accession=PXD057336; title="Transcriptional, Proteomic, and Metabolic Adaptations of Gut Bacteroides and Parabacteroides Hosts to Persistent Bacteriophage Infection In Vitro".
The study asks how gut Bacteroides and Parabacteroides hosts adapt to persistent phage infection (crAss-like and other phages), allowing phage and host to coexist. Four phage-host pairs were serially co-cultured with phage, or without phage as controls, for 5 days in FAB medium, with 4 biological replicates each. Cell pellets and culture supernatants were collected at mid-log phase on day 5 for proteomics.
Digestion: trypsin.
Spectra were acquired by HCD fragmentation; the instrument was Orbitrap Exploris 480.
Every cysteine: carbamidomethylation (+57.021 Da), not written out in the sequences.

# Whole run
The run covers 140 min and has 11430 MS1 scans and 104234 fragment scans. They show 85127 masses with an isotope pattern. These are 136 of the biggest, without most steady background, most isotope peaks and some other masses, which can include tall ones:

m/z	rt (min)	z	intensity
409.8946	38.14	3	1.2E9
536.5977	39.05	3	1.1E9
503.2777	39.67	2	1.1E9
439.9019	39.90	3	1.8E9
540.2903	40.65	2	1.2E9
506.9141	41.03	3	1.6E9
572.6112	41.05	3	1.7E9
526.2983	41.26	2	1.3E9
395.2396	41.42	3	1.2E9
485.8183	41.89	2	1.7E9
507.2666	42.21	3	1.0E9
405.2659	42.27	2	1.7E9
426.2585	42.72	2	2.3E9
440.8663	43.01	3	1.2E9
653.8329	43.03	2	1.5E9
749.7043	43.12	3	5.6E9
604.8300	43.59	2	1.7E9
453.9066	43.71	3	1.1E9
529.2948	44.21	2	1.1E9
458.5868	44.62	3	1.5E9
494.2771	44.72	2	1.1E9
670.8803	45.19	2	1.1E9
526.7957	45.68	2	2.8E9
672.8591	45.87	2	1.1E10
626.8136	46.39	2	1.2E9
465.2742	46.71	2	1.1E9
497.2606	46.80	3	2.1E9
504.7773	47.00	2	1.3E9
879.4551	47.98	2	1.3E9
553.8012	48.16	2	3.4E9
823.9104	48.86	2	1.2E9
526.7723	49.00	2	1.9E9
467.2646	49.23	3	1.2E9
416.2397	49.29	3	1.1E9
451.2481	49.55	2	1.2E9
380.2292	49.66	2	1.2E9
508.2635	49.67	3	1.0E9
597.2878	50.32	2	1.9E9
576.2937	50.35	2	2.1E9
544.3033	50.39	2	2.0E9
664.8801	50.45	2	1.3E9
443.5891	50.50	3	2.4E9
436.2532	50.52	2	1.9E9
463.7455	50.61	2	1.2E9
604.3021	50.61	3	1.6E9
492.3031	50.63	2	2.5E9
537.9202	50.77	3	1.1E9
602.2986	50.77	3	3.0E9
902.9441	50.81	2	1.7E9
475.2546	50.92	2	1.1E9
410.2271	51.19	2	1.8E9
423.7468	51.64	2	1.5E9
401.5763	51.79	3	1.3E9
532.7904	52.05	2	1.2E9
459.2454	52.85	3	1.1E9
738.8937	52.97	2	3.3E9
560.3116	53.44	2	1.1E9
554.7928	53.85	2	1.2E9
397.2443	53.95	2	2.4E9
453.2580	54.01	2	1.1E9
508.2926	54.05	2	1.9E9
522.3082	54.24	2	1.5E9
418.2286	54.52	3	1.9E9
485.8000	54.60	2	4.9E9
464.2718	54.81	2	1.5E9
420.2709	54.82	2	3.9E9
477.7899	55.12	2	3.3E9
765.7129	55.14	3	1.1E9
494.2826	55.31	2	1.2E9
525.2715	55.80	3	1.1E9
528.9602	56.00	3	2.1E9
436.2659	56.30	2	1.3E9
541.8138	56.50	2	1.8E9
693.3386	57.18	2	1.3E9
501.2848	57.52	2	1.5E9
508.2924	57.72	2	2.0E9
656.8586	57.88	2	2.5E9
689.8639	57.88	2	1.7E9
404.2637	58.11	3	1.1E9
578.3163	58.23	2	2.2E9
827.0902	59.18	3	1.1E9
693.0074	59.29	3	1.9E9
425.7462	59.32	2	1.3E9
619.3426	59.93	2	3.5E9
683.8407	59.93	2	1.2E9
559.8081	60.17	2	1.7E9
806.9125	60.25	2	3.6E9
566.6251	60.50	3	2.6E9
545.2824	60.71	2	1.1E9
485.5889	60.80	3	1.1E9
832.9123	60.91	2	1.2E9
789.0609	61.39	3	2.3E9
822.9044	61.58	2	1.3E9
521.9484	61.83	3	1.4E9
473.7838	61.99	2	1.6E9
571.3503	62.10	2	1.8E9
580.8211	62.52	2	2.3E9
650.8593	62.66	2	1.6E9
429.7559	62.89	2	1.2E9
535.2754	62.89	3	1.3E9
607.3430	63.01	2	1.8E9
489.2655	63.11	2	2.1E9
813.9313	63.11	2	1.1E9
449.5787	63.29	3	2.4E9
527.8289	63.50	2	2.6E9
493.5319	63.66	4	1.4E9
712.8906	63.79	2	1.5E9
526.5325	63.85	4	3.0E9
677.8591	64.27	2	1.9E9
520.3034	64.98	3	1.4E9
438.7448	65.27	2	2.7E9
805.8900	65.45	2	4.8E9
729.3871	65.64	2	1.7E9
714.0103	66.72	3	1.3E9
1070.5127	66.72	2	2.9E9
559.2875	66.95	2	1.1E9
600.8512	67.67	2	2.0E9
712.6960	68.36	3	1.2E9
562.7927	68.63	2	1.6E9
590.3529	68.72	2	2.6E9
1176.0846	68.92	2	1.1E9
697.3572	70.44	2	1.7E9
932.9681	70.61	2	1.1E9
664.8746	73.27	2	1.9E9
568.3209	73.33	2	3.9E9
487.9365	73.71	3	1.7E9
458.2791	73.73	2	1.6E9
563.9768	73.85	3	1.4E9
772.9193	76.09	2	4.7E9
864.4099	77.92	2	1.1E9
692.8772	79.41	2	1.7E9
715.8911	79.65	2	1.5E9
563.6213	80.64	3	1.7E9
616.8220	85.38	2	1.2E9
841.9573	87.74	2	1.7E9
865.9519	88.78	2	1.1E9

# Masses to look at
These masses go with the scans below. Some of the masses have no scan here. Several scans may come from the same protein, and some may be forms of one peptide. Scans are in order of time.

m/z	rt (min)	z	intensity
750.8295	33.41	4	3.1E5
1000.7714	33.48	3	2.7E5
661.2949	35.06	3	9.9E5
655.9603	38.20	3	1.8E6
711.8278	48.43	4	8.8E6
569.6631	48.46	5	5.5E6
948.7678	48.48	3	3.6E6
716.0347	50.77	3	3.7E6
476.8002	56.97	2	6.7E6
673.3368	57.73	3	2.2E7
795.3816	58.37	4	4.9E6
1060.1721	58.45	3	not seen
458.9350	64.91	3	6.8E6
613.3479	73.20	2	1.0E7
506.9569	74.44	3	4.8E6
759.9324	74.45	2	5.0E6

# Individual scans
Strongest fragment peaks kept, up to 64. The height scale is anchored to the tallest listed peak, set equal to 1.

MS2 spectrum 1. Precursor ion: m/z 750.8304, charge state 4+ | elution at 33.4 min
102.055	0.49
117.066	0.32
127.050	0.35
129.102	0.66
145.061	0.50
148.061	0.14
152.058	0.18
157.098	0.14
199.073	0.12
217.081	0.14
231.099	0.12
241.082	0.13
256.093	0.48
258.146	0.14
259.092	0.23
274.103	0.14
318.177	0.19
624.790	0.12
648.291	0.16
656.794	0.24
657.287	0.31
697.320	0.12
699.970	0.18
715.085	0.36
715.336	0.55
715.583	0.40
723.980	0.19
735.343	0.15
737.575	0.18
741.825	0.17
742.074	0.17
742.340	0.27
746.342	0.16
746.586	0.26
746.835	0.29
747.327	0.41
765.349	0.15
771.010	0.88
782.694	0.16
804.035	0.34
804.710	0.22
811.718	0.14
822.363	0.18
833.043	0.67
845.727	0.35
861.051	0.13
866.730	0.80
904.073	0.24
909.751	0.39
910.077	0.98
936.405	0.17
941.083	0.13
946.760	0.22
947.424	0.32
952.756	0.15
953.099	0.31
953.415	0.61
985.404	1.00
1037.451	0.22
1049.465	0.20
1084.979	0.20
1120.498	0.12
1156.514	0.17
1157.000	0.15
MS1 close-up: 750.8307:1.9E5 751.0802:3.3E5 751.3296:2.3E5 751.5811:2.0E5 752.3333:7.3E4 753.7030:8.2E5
Labelled peaks: y3 +NGK at 318.177, y6 +SQD at 648.291, y8 +SS at 822.363, y9 +N at 936.405, y10 +T at 1037.451, y12++ +M[Oxidation]K at 656.794, y18++ at 985.404, y19++ +K at 1049.465, y19+++ at 699.970, y20++ +A at 1084.979, y21++ +A at 1120.498, y21+++ at 747.327, y22+++ +A at 771.010, y23+++ +V at 804.035, y24+++ +S at 833.043, y25+++ +T at 866.730, y26+++ +E at 909.751, y27+++ +E at 952.756, b2 +GS at 145.061, b3 +E at 274.103, y1-H2O at 129.102, y18-CH4SO++ at 953.415, b2-H2O at 127.050, b3-H2O at 256.093, a2 at 117.066, prec-H2O++++ at 746.342, prec-NH3++++ at 746.586, internal SE-H2O at 199.073, internal SE at 217.081, internal ET at 231.099, internal EE-H2O at 241.082, internal SVA at 258.146, internal EE at 259.092, imm. E at 102.055, prec-NH3++++ iso1 at 746.835
Sequence: GSEETSVAAAKPSEDNDM[Oxidation]KTNSSSQDNGK
How sure: 0.99

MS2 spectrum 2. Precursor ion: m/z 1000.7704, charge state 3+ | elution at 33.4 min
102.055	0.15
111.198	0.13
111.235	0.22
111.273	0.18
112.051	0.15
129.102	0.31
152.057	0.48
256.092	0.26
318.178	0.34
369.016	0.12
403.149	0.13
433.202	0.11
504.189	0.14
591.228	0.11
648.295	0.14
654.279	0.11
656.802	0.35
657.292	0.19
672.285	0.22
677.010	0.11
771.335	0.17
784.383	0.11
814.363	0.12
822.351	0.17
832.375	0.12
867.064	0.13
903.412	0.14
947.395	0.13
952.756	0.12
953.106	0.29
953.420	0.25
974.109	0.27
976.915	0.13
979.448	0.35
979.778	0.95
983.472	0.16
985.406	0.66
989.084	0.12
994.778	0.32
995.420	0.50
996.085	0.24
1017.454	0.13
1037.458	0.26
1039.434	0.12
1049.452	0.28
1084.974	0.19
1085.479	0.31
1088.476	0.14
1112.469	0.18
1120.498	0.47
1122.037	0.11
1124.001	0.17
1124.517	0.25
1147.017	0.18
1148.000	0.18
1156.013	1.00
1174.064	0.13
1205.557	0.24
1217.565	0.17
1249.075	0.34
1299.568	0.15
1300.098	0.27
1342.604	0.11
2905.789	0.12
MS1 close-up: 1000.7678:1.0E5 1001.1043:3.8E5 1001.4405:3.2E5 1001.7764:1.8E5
The same neutral mass as scan 1, at another charge and at about the same time. Recurring here: that scan's y8, y10, y12++, y18++, y19++, y20++, y21++ and y27+++.
Labelled peaks: y3 +NGK at 318.178, y4 +D at 433.202, y6 +SQ at 648.295, y8 +SS at 822.351, y10 +TN at 1037.458, y12++ +M[Oxidation]K at 656.802, y14++ +ND at 771.335, y18++ at 985.406, y19++ +K at 1049.452, y20++ +A at 1084.974, y21++ +A at 1120.498, y22++ +A at 1156.013, y23++ +V at 1205.557, y24++ +S at 1249.075, y25++ +T at 1299.568, y27+++ +EE at 952.756, b4 at 403.149, b5 +T at 504.189, b6 +S at 591.228, b9 +VAA at 832.375, b10 +A at 903.412, y1-H2O at 129.102, y19-CH4SO++ at 1017.454, y22-H2O++ at 1147.017, b3-H2O at 256.092, b7-H2O at 672.285, b9-H2O at 814.363, prec-CH4SO+++ at 979.448, prec-H2O+++ at 994.778, imm. E at 102.055, prec-CH4SO+++ iso1 at 979.778, y20++ iso1 at 1085.479
Sequence: GSEETSVAAAKPSEDNDM[Oxidation]KTNSSSQDNGK
How sure: 0.99

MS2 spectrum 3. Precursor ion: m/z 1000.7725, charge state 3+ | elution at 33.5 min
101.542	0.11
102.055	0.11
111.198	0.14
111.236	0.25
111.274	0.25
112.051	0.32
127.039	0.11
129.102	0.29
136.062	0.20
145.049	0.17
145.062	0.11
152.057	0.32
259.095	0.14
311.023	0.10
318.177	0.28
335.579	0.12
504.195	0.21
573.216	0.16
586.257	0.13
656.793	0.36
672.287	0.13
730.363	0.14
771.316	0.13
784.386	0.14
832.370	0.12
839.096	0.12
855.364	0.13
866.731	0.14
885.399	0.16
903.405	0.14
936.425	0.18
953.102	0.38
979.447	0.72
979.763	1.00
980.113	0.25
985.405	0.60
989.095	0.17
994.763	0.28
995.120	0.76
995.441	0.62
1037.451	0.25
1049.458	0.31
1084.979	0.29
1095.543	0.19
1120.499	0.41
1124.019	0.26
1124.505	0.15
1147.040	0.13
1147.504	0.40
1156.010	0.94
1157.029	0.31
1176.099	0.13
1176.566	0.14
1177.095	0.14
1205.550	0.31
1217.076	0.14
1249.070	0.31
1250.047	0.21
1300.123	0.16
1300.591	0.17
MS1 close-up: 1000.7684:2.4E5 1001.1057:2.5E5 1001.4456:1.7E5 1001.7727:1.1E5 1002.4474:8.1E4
Same neutral mass as scan 1, at another charge and at about the same time. The peaks in common include that scan's b2, y3, y10, y12++, y18++, y19++, y20++ and y21++.
Labelled peaks: y3 +NGK at 318.177, y10 at 1037.451, y12++ +M[Oxidation]K at 656.793, y14++ +ND at 771.316, y18++ at 985.405, y19++ +K at 1049.458, y20++ +A at 1084.979, y21++ +A at 1120.499, y22++ +A at 1156.010, y23++ +V at 1205.550, y24++ +S at 1249.070, b2 +GS at 145.062, b5 +EET at 504.195, b9 at 832.370, b10 +A at 903.405, y1-H2O at 129.102, y22-CH4SO++ at 1124.019, y22-NH3++ at 1147.504, b6-H2O at 573.216, b7-H2O at 672.287, b10-H2O at 885.399, b22-H2O++ at 1124.505, prec-H2O+++ at 994.763, imm. E at 102.055
Sequence: GSEETSVAAAKPSEDNDM[Oxidation]KTNSSSQDNGK
How sure: 0.90

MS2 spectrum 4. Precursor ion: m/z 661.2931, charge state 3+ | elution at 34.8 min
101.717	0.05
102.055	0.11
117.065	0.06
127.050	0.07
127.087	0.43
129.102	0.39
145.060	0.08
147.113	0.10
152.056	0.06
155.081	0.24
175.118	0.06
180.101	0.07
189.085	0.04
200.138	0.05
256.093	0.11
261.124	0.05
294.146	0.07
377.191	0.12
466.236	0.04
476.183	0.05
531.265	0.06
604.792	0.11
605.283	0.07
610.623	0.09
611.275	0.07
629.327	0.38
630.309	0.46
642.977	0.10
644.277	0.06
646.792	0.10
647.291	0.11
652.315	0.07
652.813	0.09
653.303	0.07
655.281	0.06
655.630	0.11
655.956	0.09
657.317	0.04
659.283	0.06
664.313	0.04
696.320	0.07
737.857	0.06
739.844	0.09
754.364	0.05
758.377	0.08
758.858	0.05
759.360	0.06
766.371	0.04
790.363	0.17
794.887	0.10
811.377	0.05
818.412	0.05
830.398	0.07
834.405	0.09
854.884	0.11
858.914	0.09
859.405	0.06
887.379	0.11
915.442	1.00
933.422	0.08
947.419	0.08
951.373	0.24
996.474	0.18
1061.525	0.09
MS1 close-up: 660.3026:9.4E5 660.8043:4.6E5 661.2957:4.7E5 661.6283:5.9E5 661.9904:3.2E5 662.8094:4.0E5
Compared with scan 2, the neutral mass is about 1018.43 Da lighter. Moved by the same mass, divided by the ion's charge: scan 2's y18++ to 476.183 (y8++ here), y21++ to 611.275 (y11++ here), y22++ to 646.792 (y12++ here), y24++ to 739.844 (y14++ here), y25++ to 790.363 (y15++ here).
Labelled peaks: y1 +K at 147.113, y2 +M[Oxidation] at 294.146, y8 at 951.373, y8++ at 476.183, y11++ +AAK at 611.275, y12++ +A at 646.792, y13++ +V at 696.320, y14++ +S at 739.844, y15++ +T at 790.363, y16++ +E at 854.884, b2 +GS at 145.060, y1-H2O at 129.102, b2-H2O at 127.050, b3-H2O at 256.093, b14-NH3++ at 664.313, a2 at 117.065, prec-H2O+++ at 655.281, imm. E at 102.055, y12++ iso1 at 647.291
Sequence: GSEETSVAAAKPSEDNDM[Oxidation]K
How sure: 0.99

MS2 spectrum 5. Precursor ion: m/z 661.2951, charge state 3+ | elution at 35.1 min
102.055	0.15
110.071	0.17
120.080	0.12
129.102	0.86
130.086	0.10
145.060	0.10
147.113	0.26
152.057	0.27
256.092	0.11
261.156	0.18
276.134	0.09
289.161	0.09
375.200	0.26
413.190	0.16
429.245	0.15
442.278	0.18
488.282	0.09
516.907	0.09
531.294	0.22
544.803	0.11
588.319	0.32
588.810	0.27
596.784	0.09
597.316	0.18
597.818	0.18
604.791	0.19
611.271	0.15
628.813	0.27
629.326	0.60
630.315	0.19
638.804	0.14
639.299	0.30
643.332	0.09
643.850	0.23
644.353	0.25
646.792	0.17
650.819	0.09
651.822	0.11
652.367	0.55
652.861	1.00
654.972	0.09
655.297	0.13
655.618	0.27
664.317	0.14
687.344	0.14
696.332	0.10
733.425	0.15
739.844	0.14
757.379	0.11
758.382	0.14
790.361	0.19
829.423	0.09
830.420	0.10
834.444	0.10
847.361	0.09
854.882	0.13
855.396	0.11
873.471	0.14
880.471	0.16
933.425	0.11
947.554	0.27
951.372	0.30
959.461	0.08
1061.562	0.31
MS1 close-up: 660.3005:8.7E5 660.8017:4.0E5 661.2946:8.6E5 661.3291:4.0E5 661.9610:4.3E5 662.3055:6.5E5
The same precursor as scan 4 and at about the same time. Recurring here: scan 4's y1, y8, y11++, y12++, y13++, y14++, y15++ and y16++.
Labelled peaks: y1 +K at 147.113, y8 at 951.372, y11++ +AAK at 611.271, y12++ +A at 646.792, y13++ +V at 696.332, y14++ +S at 739.844, y15++ +T at 790.361, y16++ +E at 854.882, b2 +GS at 145.060, y1-H2O at 129.102, y1-NH3 at 130.086, b3-H2O at 256.092, prec-H2O+++ at 655.297, prec-NH3+++ at 655.618, imm. E at 102.055
Sequence: GSEETSVAAAKPSEDNDM[Oxidation]K
How sure: 0.99

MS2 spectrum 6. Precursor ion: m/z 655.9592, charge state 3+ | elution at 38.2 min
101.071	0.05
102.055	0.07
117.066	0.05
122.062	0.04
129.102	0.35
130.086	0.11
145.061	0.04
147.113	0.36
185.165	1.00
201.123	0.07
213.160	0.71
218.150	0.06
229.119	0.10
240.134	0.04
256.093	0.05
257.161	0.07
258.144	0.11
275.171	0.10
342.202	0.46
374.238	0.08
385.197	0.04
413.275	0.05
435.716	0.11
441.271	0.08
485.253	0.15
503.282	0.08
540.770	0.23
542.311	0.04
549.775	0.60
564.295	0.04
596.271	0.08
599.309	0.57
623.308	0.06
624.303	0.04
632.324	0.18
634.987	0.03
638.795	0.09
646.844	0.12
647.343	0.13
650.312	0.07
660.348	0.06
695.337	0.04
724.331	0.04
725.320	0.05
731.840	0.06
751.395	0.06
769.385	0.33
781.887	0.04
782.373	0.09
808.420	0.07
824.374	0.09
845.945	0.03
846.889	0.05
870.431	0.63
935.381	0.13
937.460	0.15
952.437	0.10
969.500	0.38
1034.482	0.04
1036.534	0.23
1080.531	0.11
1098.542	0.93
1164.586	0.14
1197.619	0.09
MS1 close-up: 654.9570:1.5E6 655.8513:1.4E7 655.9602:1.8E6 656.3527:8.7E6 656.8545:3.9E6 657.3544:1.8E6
Relative to scan 4, the neutral mass is about 16.00 Da lighter. Recurring here: that scan's b2 and y1. Moved by the same mass, divided by the ion's charge: scan 4's y8 to 935.381, y12++ to 638.795, y14++ to 731.840, y15++ to 782.373, y16++ to 846.889.
Labelled peaks: y1 +K at 147.113, y8 at 935.381, y12++ at 638.795, y14++ +SV at 731.840, y15++ +T at 782.373, y16++ +E at 846.889, b2 +GS at 145.061, y1-H2O at 129.102, y1-NH3 at 130.086, b3-H2O at 256.093, a2 at 117.066, imm. E at 102.055
Sequence: GSEETSVAAAKPSEDNDMK
How sure: 0.90
Likely co-fragmented peptide: IVEVTHEEVQK/2 at m/z 655.85, with b2 at 213.160, y2 at 275.171, b3 at 342.202, y3 at 374.238, b4 at 441.271, y4 at 503.282, y5 at 632.324, y6 at 769.385, b7 at 808.420, y7 at 870.431, b8 at 937.460, y8 at 969.500, b9 at 1036.534, y9 at 1098.542, b10 at 1164.586

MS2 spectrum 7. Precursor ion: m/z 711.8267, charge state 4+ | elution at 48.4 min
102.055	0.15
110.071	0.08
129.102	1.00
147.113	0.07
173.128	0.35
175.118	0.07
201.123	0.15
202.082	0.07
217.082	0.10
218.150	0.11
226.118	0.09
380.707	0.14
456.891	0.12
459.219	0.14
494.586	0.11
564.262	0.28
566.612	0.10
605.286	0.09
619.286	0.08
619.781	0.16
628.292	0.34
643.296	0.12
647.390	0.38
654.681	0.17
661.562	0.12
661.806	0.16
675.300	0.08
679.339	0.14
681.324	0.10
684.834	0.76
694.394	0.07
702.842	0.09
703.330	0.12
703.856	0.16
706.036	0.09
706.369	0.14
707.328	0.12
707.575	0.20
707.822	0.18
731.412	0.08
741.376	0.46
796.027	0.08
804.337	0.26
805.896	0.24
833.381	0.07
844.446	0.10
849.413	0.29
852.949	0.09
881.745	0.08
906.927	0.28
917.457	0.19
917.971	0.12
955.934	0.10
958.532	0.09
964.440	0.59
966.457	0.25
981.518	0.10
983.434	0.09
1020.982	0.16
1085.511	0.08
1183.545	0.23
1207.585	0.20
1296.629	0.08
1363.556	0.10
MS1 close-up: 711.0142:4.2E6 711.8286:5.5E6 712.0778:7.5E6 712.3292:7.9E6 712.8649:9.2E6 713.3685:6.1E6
Labelled peaks: y1 +R at 175.118, y6++ at 380.707, y9++ +HDD at 564.262, y10++ +Q at 628.292, y11++ +I at 684.834, y11+++ at 456.891, y12++ +I at 741.376, y12+++ at 494.586, y13++ +E at 805.896, y14++ +S at 849.413, y14+++ at 566.612, y15++ +D at 906.927, y16++ +D at 964.440, y16+++ at 643.296, y17++ +I at 1020.982, y18++ +E at 1085.511, y20+++ +SE at 796.027, y22+++ +KE at 881.745, y22++++ at 661.562, b2 +SN at 202.082, b4 +KE at 459.219, b6 +SE at 675.300, b7 +E at 804.337, b12 at 1363.556, y10-H2O++ at 619.286, y10-NH3++ at 619.781, y16-NH3++ at 955.934, prec-H2O++++ at 707.328, prec-NH3++++ at 707.575, internal ES at 217.082, imm. E at 102.055, imm. H at 110.071, prec-NH3++++ iso1 at 707.822
Sequence: SNKESEEIDDSEIIQHDDSDRLNR
How sure: 0.99

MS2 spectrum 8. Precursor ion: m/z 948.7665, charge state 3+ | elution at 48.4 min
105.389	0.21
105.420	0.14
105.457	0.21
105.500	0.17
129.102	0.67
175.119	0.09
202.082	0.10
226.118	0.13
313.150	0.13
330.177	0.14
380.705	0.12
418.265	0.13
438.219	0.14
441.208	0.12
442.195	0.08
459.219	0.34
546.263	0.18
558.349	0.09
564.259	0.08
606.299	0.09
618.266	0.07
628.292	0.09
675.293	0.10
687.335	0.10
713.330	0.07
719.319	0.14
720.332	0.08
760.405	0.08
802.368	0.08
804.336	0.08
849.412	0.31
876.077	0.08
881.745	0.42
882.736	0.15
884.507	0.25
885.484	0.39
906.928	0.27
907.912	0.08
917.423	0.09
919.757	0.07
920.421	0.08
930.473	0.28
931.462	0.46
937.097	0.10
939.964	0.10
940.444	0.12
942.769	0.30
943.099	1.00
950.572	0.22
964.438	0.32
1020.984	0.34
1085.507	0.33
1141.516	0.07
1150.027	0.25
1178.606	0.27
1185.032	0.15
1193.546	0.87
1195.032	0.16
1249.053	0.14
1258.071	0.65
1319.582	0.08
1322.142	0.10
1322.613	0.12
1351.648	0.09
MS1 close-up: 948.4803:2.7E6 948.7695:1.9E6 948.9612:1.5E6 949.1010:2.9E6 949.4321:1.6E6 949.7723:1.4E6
The same neutral mass as scan 7, in a different charge state and at about the same time. The peaks in common include scan 7's y9++, y10++, y14++, y15++, y16++, y17++, y18++ and y22+++.
Labelled peaks: y1 +R at 175.119, y4 +RLN at 558.349, y6 +SD at 760.405, y6++ at 380.705, y7++ +D at 438.219, y9++ +HD at 564.259, y10++ +Q at 628.292, y14++ at 849.412, y15++ +D at 906.928, y16++ +D at 964.438, y17++ +I at 1020.984, y18++ +E at 1085.507, y19++ +E at 1150.027, y20++ +S at 1193.546, y21++ +E at 1258.071, y22+++ +K at 881.745, y23+++ +N at 919.757, b2 +SN at 202.082, b3 +K at 330.177, b4 +E at 459.219, b6 +SE at 675.293, b7 +E at 804.336, b8 +I at 917.423, y19-NH3++ at 1141.516, y20-NH3++ at 1185.032, y21-H2O++ at 1249.053, b3-NH3 at 313.150, b4-H2O at 441.208, b4-NH3 at 442.195, prec-H2O+++ at 942.769, prec-NH3+++ at 943.099
Sequence: SNKESEEIDDSEIIQHDDSDRLNR
How sure: 0.99

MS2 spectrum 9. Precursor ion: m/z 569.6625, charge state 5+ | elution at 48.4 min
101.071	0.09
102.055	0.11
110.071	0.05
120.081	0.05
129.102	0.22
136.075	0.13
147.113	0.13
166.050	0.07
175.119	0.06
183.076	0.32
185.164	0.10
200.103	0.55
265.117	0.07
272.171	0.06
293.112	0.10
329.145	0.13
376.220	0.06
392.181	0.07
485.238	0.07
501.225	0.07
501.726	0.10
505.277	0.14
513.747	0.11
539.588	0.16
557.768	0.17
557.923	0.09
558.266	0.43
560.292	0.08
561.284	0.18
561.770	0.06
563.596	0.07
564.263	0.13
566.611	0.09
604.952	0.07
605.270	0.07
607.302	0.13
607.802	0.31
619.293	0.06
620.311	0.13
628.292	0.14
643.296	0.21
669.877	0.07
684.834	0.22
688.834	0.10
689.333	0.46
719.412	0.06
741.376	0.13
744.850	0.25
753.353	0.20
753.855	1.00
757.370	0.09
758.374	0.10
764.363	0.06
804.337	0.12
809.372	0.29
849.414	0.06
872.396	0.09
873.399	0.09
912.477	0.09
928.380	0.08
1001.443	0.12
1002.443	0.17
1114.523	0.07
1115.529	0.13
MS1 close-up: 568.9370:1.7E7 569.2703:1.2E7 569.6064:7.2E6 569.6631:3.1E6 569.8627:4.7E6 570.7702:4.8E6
Same neutral mass as scan 8, at another charge and at about the same time. The peaks in common include that scan's b7, y1, y9++, y10++ and y14++.
Labelled peaks: y1 +R at 175.119, y9++ at 564.263, y10++ +Q at 628.292, y11++ +I at 684.834, y12++ +I at 741.376, y14++ +SE at 849.414, y14+++ at 566.611, y15+++ +D at 604.952, y16+++ +D at 643.296, b7 at 804.337, y10-H2O++ at 619.293, b5-NH3++ at 265.117, b6-H2O++ at 329.145, imm. Q at 101.071, imm. E at 102.055, imm. H at 110.071
Sequence: SNKESEEIDDSEIIQHDDSDRLNR
How sure: 0.90
Likely co-fragmented peptide: AQEYVIEDHGQYPR/3 at m/z 568.94, with b2 at 200.103, y2 at 272.171, y5 at 620.311, y6 at 757.370, y7 at 872.396, y8 at 1001.443, y9 at 1114.523

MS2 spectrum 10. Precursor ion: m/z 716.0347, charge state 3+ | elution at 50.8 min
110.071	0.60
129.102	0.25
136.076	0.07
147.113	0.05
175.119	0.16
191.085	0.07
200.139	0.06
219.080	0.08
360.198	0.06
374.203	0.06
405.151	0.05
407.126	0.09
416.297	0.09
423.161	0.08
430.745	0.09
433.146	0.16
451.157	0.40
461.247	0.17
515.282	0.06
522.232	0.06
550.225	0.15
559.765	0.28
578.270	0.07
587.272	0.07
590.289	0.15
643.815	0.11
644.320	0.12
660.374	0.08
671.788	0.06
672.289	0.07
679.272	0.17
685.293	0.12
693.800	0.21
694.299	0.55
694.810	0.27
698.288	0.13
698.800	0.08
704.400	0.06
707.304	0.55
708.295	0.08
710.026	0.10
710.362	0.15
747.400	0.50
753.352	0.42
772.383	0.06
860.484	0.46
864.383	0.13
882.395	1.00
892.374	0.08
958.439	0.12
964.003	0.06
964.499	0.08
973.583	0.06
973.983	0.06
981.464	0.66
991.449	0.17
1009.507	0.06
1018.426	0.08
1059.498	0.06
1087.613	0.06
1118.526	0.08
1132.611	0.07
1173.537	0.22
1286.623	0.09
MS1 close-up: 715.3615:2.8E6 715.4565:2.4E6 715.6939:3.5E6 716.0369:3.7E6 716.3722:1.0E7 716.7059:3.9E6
Labelled peaks: y1 +K at 147.113, y3 +LR at 416.297, y5 +ED at 660.374, y6 +S at 747.400, y6++ at 374.203, y7 +I at 860.484, y7++ at 430.745, y9 +NI at 1087.613, y17++ at 973.983, y18++ +A at 1009.507, b2 +KA at 200.139, b5 +SEV at 515.282, b6 +E at 644.320, b7 +Q at 772.383, b9 +GE at 958.439, b10 +T at 1059.498, b11 +N at 1173.537, b11++ at 587.272, b12 +I at 1286.623, b12++ at 643.815, y1-H2O at 129.102, b11-H2O++ at 578.270, prec-NH3+++ at 710.362
Sequence: KASEVEQGETNIISEDLRK
How sure: 0.99

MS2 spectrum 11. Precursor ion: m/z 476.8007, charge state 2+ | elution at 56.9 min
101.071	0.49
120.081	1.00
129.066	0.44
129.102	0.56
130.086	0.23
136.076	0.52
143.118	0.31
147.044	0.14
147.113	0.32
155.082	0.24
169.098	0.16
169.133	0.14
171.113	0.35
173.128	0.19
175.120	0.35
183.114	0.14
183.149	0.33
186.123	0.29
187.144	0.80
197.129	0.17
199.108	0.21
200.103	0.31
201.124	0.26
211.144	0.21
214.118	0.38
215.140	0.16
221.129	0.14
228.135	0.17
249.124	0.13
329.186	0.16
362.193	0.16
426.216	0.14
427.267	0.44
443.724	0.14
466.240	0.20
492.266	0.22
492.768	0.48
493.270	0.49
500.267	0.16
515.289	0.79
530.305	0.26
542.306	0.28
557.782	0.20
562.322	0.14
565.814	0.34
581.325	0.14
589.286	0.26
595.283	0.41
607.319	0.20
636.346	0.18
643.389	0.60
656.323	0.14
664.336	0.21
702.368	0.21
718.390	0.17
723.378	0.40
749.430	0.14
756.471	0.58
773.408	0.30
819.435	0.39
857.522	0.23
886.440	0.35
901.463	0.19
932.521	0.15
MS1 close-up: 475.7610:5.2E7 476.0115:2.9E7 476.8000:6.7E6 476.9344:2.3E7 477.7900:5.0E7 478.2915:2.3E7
Labelled peaks: y1 +R at 175.120, y4 +INQ at 530.305, y5 +I at 643.389, y6 +L at 756.471, y7++ +P at 427.267, b2 +VP at 197.129, a2 at 169.133, imm. Q at 101.071
Sequence: VPLIINQR
How sure: 0.90
Likely co-fragmented peptide: AGAVTPLTHSSFLK/3 at m/z 476.93, with b2 at 129.066, y1 at 147.113, b3 at 200.103, y6 at 718.390, y7 at 819.435, y8 at 932.521

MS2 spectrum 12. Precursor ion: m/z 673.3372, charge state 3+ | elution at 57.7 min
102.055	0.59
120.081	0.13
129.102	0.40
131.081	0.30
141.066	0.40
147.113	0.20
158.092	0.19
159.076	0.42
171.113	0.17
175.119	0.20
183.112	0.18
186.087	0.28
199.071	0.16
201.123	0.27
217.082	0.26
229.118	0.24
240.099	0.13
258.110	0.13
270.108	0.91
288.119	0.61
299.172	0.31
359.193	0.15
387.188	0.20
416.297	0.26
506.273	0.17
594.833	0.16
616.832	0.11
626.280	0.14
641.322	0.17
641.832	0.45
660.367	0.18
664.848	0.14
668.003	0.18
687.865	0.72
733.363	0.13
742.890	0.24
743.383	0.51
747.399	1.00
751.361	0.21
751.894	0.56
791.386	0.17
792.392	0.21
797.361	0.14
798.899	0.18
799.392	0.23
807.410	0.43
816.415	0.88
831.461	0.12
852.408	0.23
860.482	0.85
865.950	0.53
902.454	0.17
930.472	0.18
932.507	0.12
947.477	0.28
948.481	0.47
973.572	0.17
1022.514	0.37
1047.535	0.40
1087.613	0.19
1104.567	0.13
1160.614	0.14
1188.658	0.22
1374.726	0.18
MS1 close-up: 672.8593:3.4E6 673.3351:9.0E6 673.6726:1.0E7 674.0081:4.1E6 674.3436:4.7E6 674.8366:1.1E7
Against scan 10, the neutral mass is about 128.09 Da lighter. Shared peaks include that scan's y1, y3, y5, y6, y7 and y9. Moved by the same mass: scan 10's b5 to 387.188 (b4 here).
Labelled peaks: y1 +K at 147.113, y3 +LR at 416.297, y5 +ED at 660.367, y6 +S at 747.399, y7 +I at 860.482, y8 +I at 973.572, y9 +N at 1087.613, y10 +T at 1188.658, y10++ at 594.833, y12 +GE at 1374.726, y12++ at 687.865, y13++ +Q at 751.894, y14++ +E at 816.415, y15++ +V at 865.950, y16++ +E at 930.472, b2 +AS at 159.076, b3 +E at 288.119, b4 +V at 387.188, y1-H2O at 129.102, y13-H2O++ at 742.890, y13-NH3++ at 743.383, y14-H2O++ at 807.410, b2-H2O at 141.066, b3-H2O at 270.108, b6-H2O at 626.280, a2 at 131.081, a4 at 359.193, internal QG-CO at 158.092, internal IS-H2O at 183.112, internal QG at 186.087, internal SE-H2O at 199.071, internal IS at 201.123, internal SE at 217.082, internal EV at 229.118, internal EQ-H2O at 240.099, internal EQ at 258.110, imm. E at 102.055
Sequence: ASEVEQGETNIISEDLRK
How sure: 0.99

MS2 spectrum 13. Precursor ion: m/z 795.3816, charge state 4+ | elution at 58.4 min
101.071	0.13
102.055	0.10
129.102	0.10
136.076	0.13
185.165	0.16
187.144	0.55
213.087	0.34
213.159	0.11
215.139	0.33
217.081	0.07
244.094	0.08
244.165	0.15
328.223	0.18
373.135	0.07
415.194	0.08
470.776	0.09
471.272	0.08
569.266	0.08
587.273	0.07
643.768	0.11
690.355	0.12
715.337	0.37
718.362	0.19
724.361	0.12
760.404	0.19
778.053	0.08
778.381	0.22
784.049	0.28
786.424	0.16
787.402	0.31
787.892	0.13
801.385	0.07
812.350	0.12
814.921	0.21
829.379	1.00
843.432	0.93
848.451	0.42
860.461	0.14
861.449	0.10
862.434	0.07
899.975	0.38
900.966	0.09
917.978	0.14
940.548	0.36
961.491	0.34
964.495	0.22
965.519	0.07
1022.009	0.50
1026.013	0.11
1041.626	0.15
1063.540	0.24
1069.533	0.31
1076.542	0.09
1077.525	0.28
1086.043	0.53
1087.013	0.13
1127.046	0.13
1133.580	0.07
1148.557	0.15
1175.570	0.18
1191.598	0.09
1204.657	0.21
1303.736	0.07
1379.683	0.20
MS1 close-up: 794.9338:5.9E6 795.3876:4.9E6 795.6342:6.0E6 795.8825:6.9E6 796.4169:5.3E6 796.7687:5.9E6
Labelled peaks: y2 +PK at 244.165, y8 at 940.548, y8++ at 470.776, y10 +YT at 1204.657, y11 +V at 1303.736, y13++ +SE at 760.404, y15++ +SI at 860.461, y16++ +D at 917.978, y17++ +S at 961.491, y18++ +E at 1026.013, y19++ +S at 1069.533, y20++ +D at 1127.046, y21++ +P at 1175.570, y21+++ at 784.049, b7 at 715.337, b8 +N at 829.379, b8++ at 415.194, y1-H2O at 129.102, b6-NH3 at 569.266, b8-NH3 at 812.350, a8 at 801.385, imm. Q at 101.071, imm. E at 102.055, imm. Y at 136.076
Sequence: GIRGDSENPDSESDSISEVYTPTIQKEPK
How sure: 0.90

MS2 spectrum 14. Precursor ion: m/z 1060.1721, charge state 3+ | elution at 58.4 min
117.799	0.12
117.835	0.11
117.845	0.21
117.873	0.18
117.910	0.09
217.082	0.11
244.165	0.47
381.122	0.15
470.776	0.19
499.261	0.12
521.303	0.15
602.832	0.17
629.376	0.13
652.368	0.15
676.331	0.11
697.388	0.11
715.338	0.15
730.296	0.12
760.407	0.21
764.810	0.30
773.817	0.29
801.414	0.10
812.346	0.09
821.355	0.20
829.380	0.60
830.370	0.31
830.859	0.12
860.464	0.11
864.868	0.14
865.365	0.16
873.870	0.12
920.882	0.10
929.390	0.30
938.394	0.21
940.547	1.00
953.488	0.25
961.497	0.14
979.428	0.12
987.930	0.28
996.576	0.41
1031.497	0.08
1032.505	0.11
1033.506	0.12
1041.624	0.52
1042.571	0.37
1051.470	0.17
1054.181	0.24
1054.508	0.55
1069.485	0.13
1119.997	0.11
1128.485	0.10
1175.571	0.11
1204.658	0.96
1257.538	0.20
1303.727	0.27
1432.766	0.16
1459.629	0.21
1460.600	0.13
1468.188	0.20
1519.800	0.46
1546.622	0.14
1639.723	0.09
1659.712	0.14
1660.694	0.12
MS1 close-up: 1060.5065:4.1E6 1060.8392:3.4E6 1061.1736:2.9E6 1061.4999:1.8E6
The same neutral mass as scan 13, in a different charge state and at about the same time. The peaks in common include that scan's y8, y8++, y10, y11, y13++, y15++, y17++ and y21++.
Labelled peaks: y2 +PK at 244.165, y8 at 940.547, y8++ at 470.776, y9++ +T at 521.303, y10 +Y at 1204.658, y10++ at 602.832, y11 +V at 1303.727, y11++ at 652.368, y12 +E at 1432.766, y13 +S at 1519.800, y13++ at 760.407, y15++ +SI at 860.464, y17++ +SD at 961.497, y21++ at 1175.571, b5 at 499.261, b7 +SE at 715.338, b8 +N at 829.380, b11 +PDS at 1128.485, b12 +E at 1257.538, b14++ +SD at 730.296, b15 +S at 1546.622, b15++ at 773.817, b16 +I at 1659.712, b16++ at 830.370, b17++ +S at 873.870, b18++ +E at 938.394, b19++ +V at 987.930, b21++ +YT at 1119.997, b27++ at 1468.188, b8-NH3 at 812.346, b15-H2O++ at 764.810, b16-H2O++ at 821.355, b17-H2O++ at 864.868, b17-NH3++ at 865.365, b18-H2O++ at 929.390, b19-NH3++ at 979.428, prec-H2O+++ at 1054.181, prec-NH3+++ at 1054.508, internal SE at 217.082, internal PTIQKE at 697.388
Sequence: GIRGDSENPDSESDSISEVYTPTIQKEPK
How sure: 0.99

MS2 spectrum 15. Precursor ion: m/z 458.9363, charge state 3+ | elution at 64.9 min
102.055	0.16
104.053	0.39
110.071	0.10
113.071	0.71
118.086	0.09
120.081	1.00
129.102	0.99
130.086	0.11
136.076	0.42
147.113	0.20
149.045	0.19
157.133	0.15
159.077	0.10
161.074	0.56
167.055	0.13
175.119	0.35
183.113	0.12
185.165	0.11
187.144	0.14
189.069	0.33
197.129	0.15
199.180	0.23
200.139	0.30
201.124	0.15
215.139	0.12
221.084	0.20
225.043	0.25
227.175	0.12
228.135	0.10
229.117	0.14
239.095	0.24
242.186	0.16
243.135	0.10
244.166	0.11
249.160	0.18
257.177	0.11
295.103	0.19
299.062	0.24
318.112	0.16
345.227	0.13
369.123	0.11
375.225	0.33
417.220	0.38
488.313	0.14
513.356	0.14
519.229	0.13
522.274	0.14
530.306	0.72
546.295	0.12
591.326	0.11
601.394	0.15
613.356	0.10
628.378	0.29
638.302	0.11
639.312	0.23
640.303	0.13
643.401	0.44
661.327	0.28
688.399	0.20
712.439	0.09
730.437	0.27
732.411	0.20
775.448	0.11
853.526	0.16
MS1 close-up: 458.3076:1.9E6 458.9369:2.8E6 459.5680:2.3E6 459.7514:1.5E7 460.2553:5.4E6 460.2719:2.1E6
Labelled peaks: y1 +R at 175.119, y3 +NQ at 417.220, y4 +I at 530.306, y7 +PLI at 853.526, b4 at 522.274, b6 +PL at 732.411, imm. M at 104.053, imm. Y at 136.076
Sequence: MYKVPLIINQR
How sure: 0.99
Likely co-fragmented peptide: GMELIKEV/2 at m/z 459.75, with y1 at 118.086, b2 at 189.069, b3 at 318.112, y3 at 375.225, y5 at 601.394, y6 at 730.437

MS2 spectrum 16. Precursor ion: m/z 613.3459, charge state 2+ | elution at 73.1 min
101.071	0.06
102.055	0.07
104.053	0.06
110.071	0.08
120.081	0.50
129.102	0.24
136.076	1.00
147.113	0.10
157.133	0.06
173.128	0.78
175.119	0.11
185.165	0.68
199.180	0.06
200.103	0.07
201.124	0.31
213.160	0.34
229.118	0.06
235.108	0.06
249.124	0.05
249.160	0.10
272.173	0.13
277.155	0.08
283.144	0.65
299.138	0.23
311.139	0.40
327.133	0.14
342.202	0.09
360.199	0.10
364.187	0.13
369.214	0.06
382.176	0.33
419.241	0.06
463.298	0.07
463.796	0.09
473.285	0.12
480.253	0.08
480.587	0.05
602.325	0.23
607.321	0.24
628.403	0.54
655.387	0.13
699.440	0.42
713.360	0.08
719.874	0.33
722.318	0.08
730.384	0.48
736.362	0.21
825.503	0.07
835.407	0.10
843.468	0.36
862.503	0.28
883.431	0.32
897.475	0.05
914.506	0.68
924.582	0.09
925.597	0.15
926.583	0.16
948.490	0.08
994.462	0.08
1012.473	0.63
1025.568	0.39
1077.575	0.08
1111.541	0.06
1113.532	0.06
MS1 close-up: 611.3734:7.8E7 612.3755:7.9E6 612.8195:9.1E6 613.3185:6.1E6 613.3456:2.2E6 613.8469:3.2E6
Labelled peaks: y1 +K at 147.113, y6 at 628.403, y7 +A at 699.440, y8 +Y at 862.503, y9 +Y at 1025.568, b2 +SI at 201.124, b3 +Y at 364.187, y1-H2O at 129.102, b8-H2O at 835.407, b9-H2O at 948.490, a2 at 173.128, internal PGTL at 369.214, imm. Y at 136.076
Sequence: SIYYAPGTLLK
How sure: 0.99
Likely co-fragmented peptide: FYALQELANR/2 at m/z 612.82, with y1 at 175.119, b2 at 311.139, y3 at 360.199, b3 at 382.176, y4 at 473.285, y5 at 602.325, y6 at 730.384, y7 at 843.468, y8 at 914.506, y9 at 1077.575

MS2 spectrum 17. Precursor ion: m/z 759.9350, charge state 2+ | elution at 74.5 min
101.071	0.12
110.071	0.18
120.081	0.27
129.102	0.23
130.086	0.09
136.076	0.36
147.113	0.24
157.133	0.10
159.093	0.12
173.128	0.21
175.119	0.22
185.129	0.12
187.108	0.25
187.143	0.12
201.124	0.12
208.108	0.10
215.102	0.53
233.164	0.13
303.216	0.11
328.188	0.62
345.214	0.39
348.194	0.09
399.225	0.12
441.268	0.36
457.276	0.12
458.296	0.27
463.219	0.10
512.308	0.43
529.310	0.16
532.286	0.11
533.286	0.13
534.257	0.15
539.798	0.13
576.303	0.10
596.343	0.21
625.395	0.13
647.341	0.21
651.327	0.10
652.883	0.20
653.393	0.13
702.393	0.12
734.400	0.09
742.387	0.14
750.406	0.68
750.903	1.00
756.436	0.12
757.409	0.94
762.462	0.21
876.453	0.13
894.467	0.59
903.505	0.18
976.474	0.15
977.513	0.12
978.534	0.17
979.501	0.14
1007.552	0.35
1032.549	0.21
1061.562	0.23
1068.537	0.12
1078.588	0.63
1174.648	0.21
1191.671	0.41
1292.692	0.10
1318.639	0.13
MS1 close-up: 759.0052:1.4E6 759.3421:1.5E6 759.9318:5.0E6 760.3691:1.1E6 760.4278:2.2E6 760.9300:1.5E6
Labelled peaks: y1 +K at 147.113, y3 +PT at 345.214, y4 +L at 458.296, y7 +PSD at 757.409, y8 +H at 894.467, y9 +L at 1007.552, y10 +A at 1078.588, y10++ at 539.798, y11 +I at 1191.671, y11++ at 596.343, y12++ +I at 652.883, b2 +DV at 215.102, b3 +I at 328.188, b4 +I at 441.268, b5 +A at 512.308, b6 +L at 625.395, b10 at 1061.562, b11 +L at 1174.648, y1-H2O at 129.102, y1-NH3 at 130.086, y8-H2O at 876.453, a2 at 187.108, internal IA-CO at 157.133, internal IA at 185.129, imm. H at 110.071
Sequence: DVIIALHPSDLPTK
How sure: 0.90

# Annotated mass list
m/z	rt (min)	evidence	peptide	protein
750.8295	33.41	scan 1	GSEETSVAAAKPSEDNDM[Oxidation]KTNSSSQDNGK	Uncharacterized protein (A0A412P8J9)
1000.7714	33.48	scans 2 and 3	GSEETSVAAAKPSEDNDM[Oxidation]KTNSSSQDNGK	Uncharacterized protein (A0A412P8J9)
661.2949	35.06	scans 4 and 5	GSEETSVAAAKPSEDNDM[Oxidation]K	Uncharacterized protein (A0A412P8J9)
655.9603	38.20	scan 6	GSEETSVAAAKPSEDNDMK	Uncharacterized protein (A0A412P8J9)
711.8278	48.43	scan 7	SNKESEEIDDSEIIQHDDSDRLNR	Uncharacterized protein (A0A412P8J9)
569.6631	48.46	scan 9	SNKESEEIDDSEIIQHDDSDRLNR	Uncharacterized protein (A0A412P8J9)
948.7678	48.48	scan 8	SNKESEEIDDSEIIQHDDSDRLNR	Uncharacterized protein (A0A412P8J9)
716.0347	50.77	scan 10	KASEVEQGETNIISEDLRK	Uncharacterized protein (A0A412P8J9)
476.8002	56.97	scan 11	VPLIINQR	Uncharacterized protein (A0A412P8J9)
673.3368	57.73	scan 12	ASEVEQGETNIISEDLRK	Uncharacterized protein (A0A412P8J9)
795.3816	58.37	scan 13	GIRGDSENPDSESDSISEVYTPTIQKEPK	Uncharacterized protein (A0A412P8J9)
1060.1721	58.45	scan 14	GIRGDSENPDSESDSISEVYTPTIQKEPK	Uncharacterized protein (A0A412P8J9)
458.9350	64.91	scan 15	MYKVPLIINQR	Uncharacterized protein (A0A412P8J9)
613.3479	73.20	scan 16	SIYYAPGTLLK	Uncharacterized protein (A0A412P8J9)
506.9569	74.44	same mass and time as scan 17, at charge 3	DVIIALHPSDLPTK	Uncharacterized protein (A0A412P8J9)
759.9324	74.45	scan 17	DVIIALHPSDLPTK	Uncharacterized protein (A0A412P8J9)

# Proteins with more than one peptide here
- Scans 1, 2, 3, 4, 5, 6, 7, 8, 9, 10, 11, 12, 13, 14, 15, 16 and 17: 10 peptides of Uncharacterized protein (DWX27_12210, A0A412P8J9, Bacteroides intestinalis). These scans cover residues 1-25, 187-205, 214-237, 241-251, 717-745 and 849-877 of its 888 residues.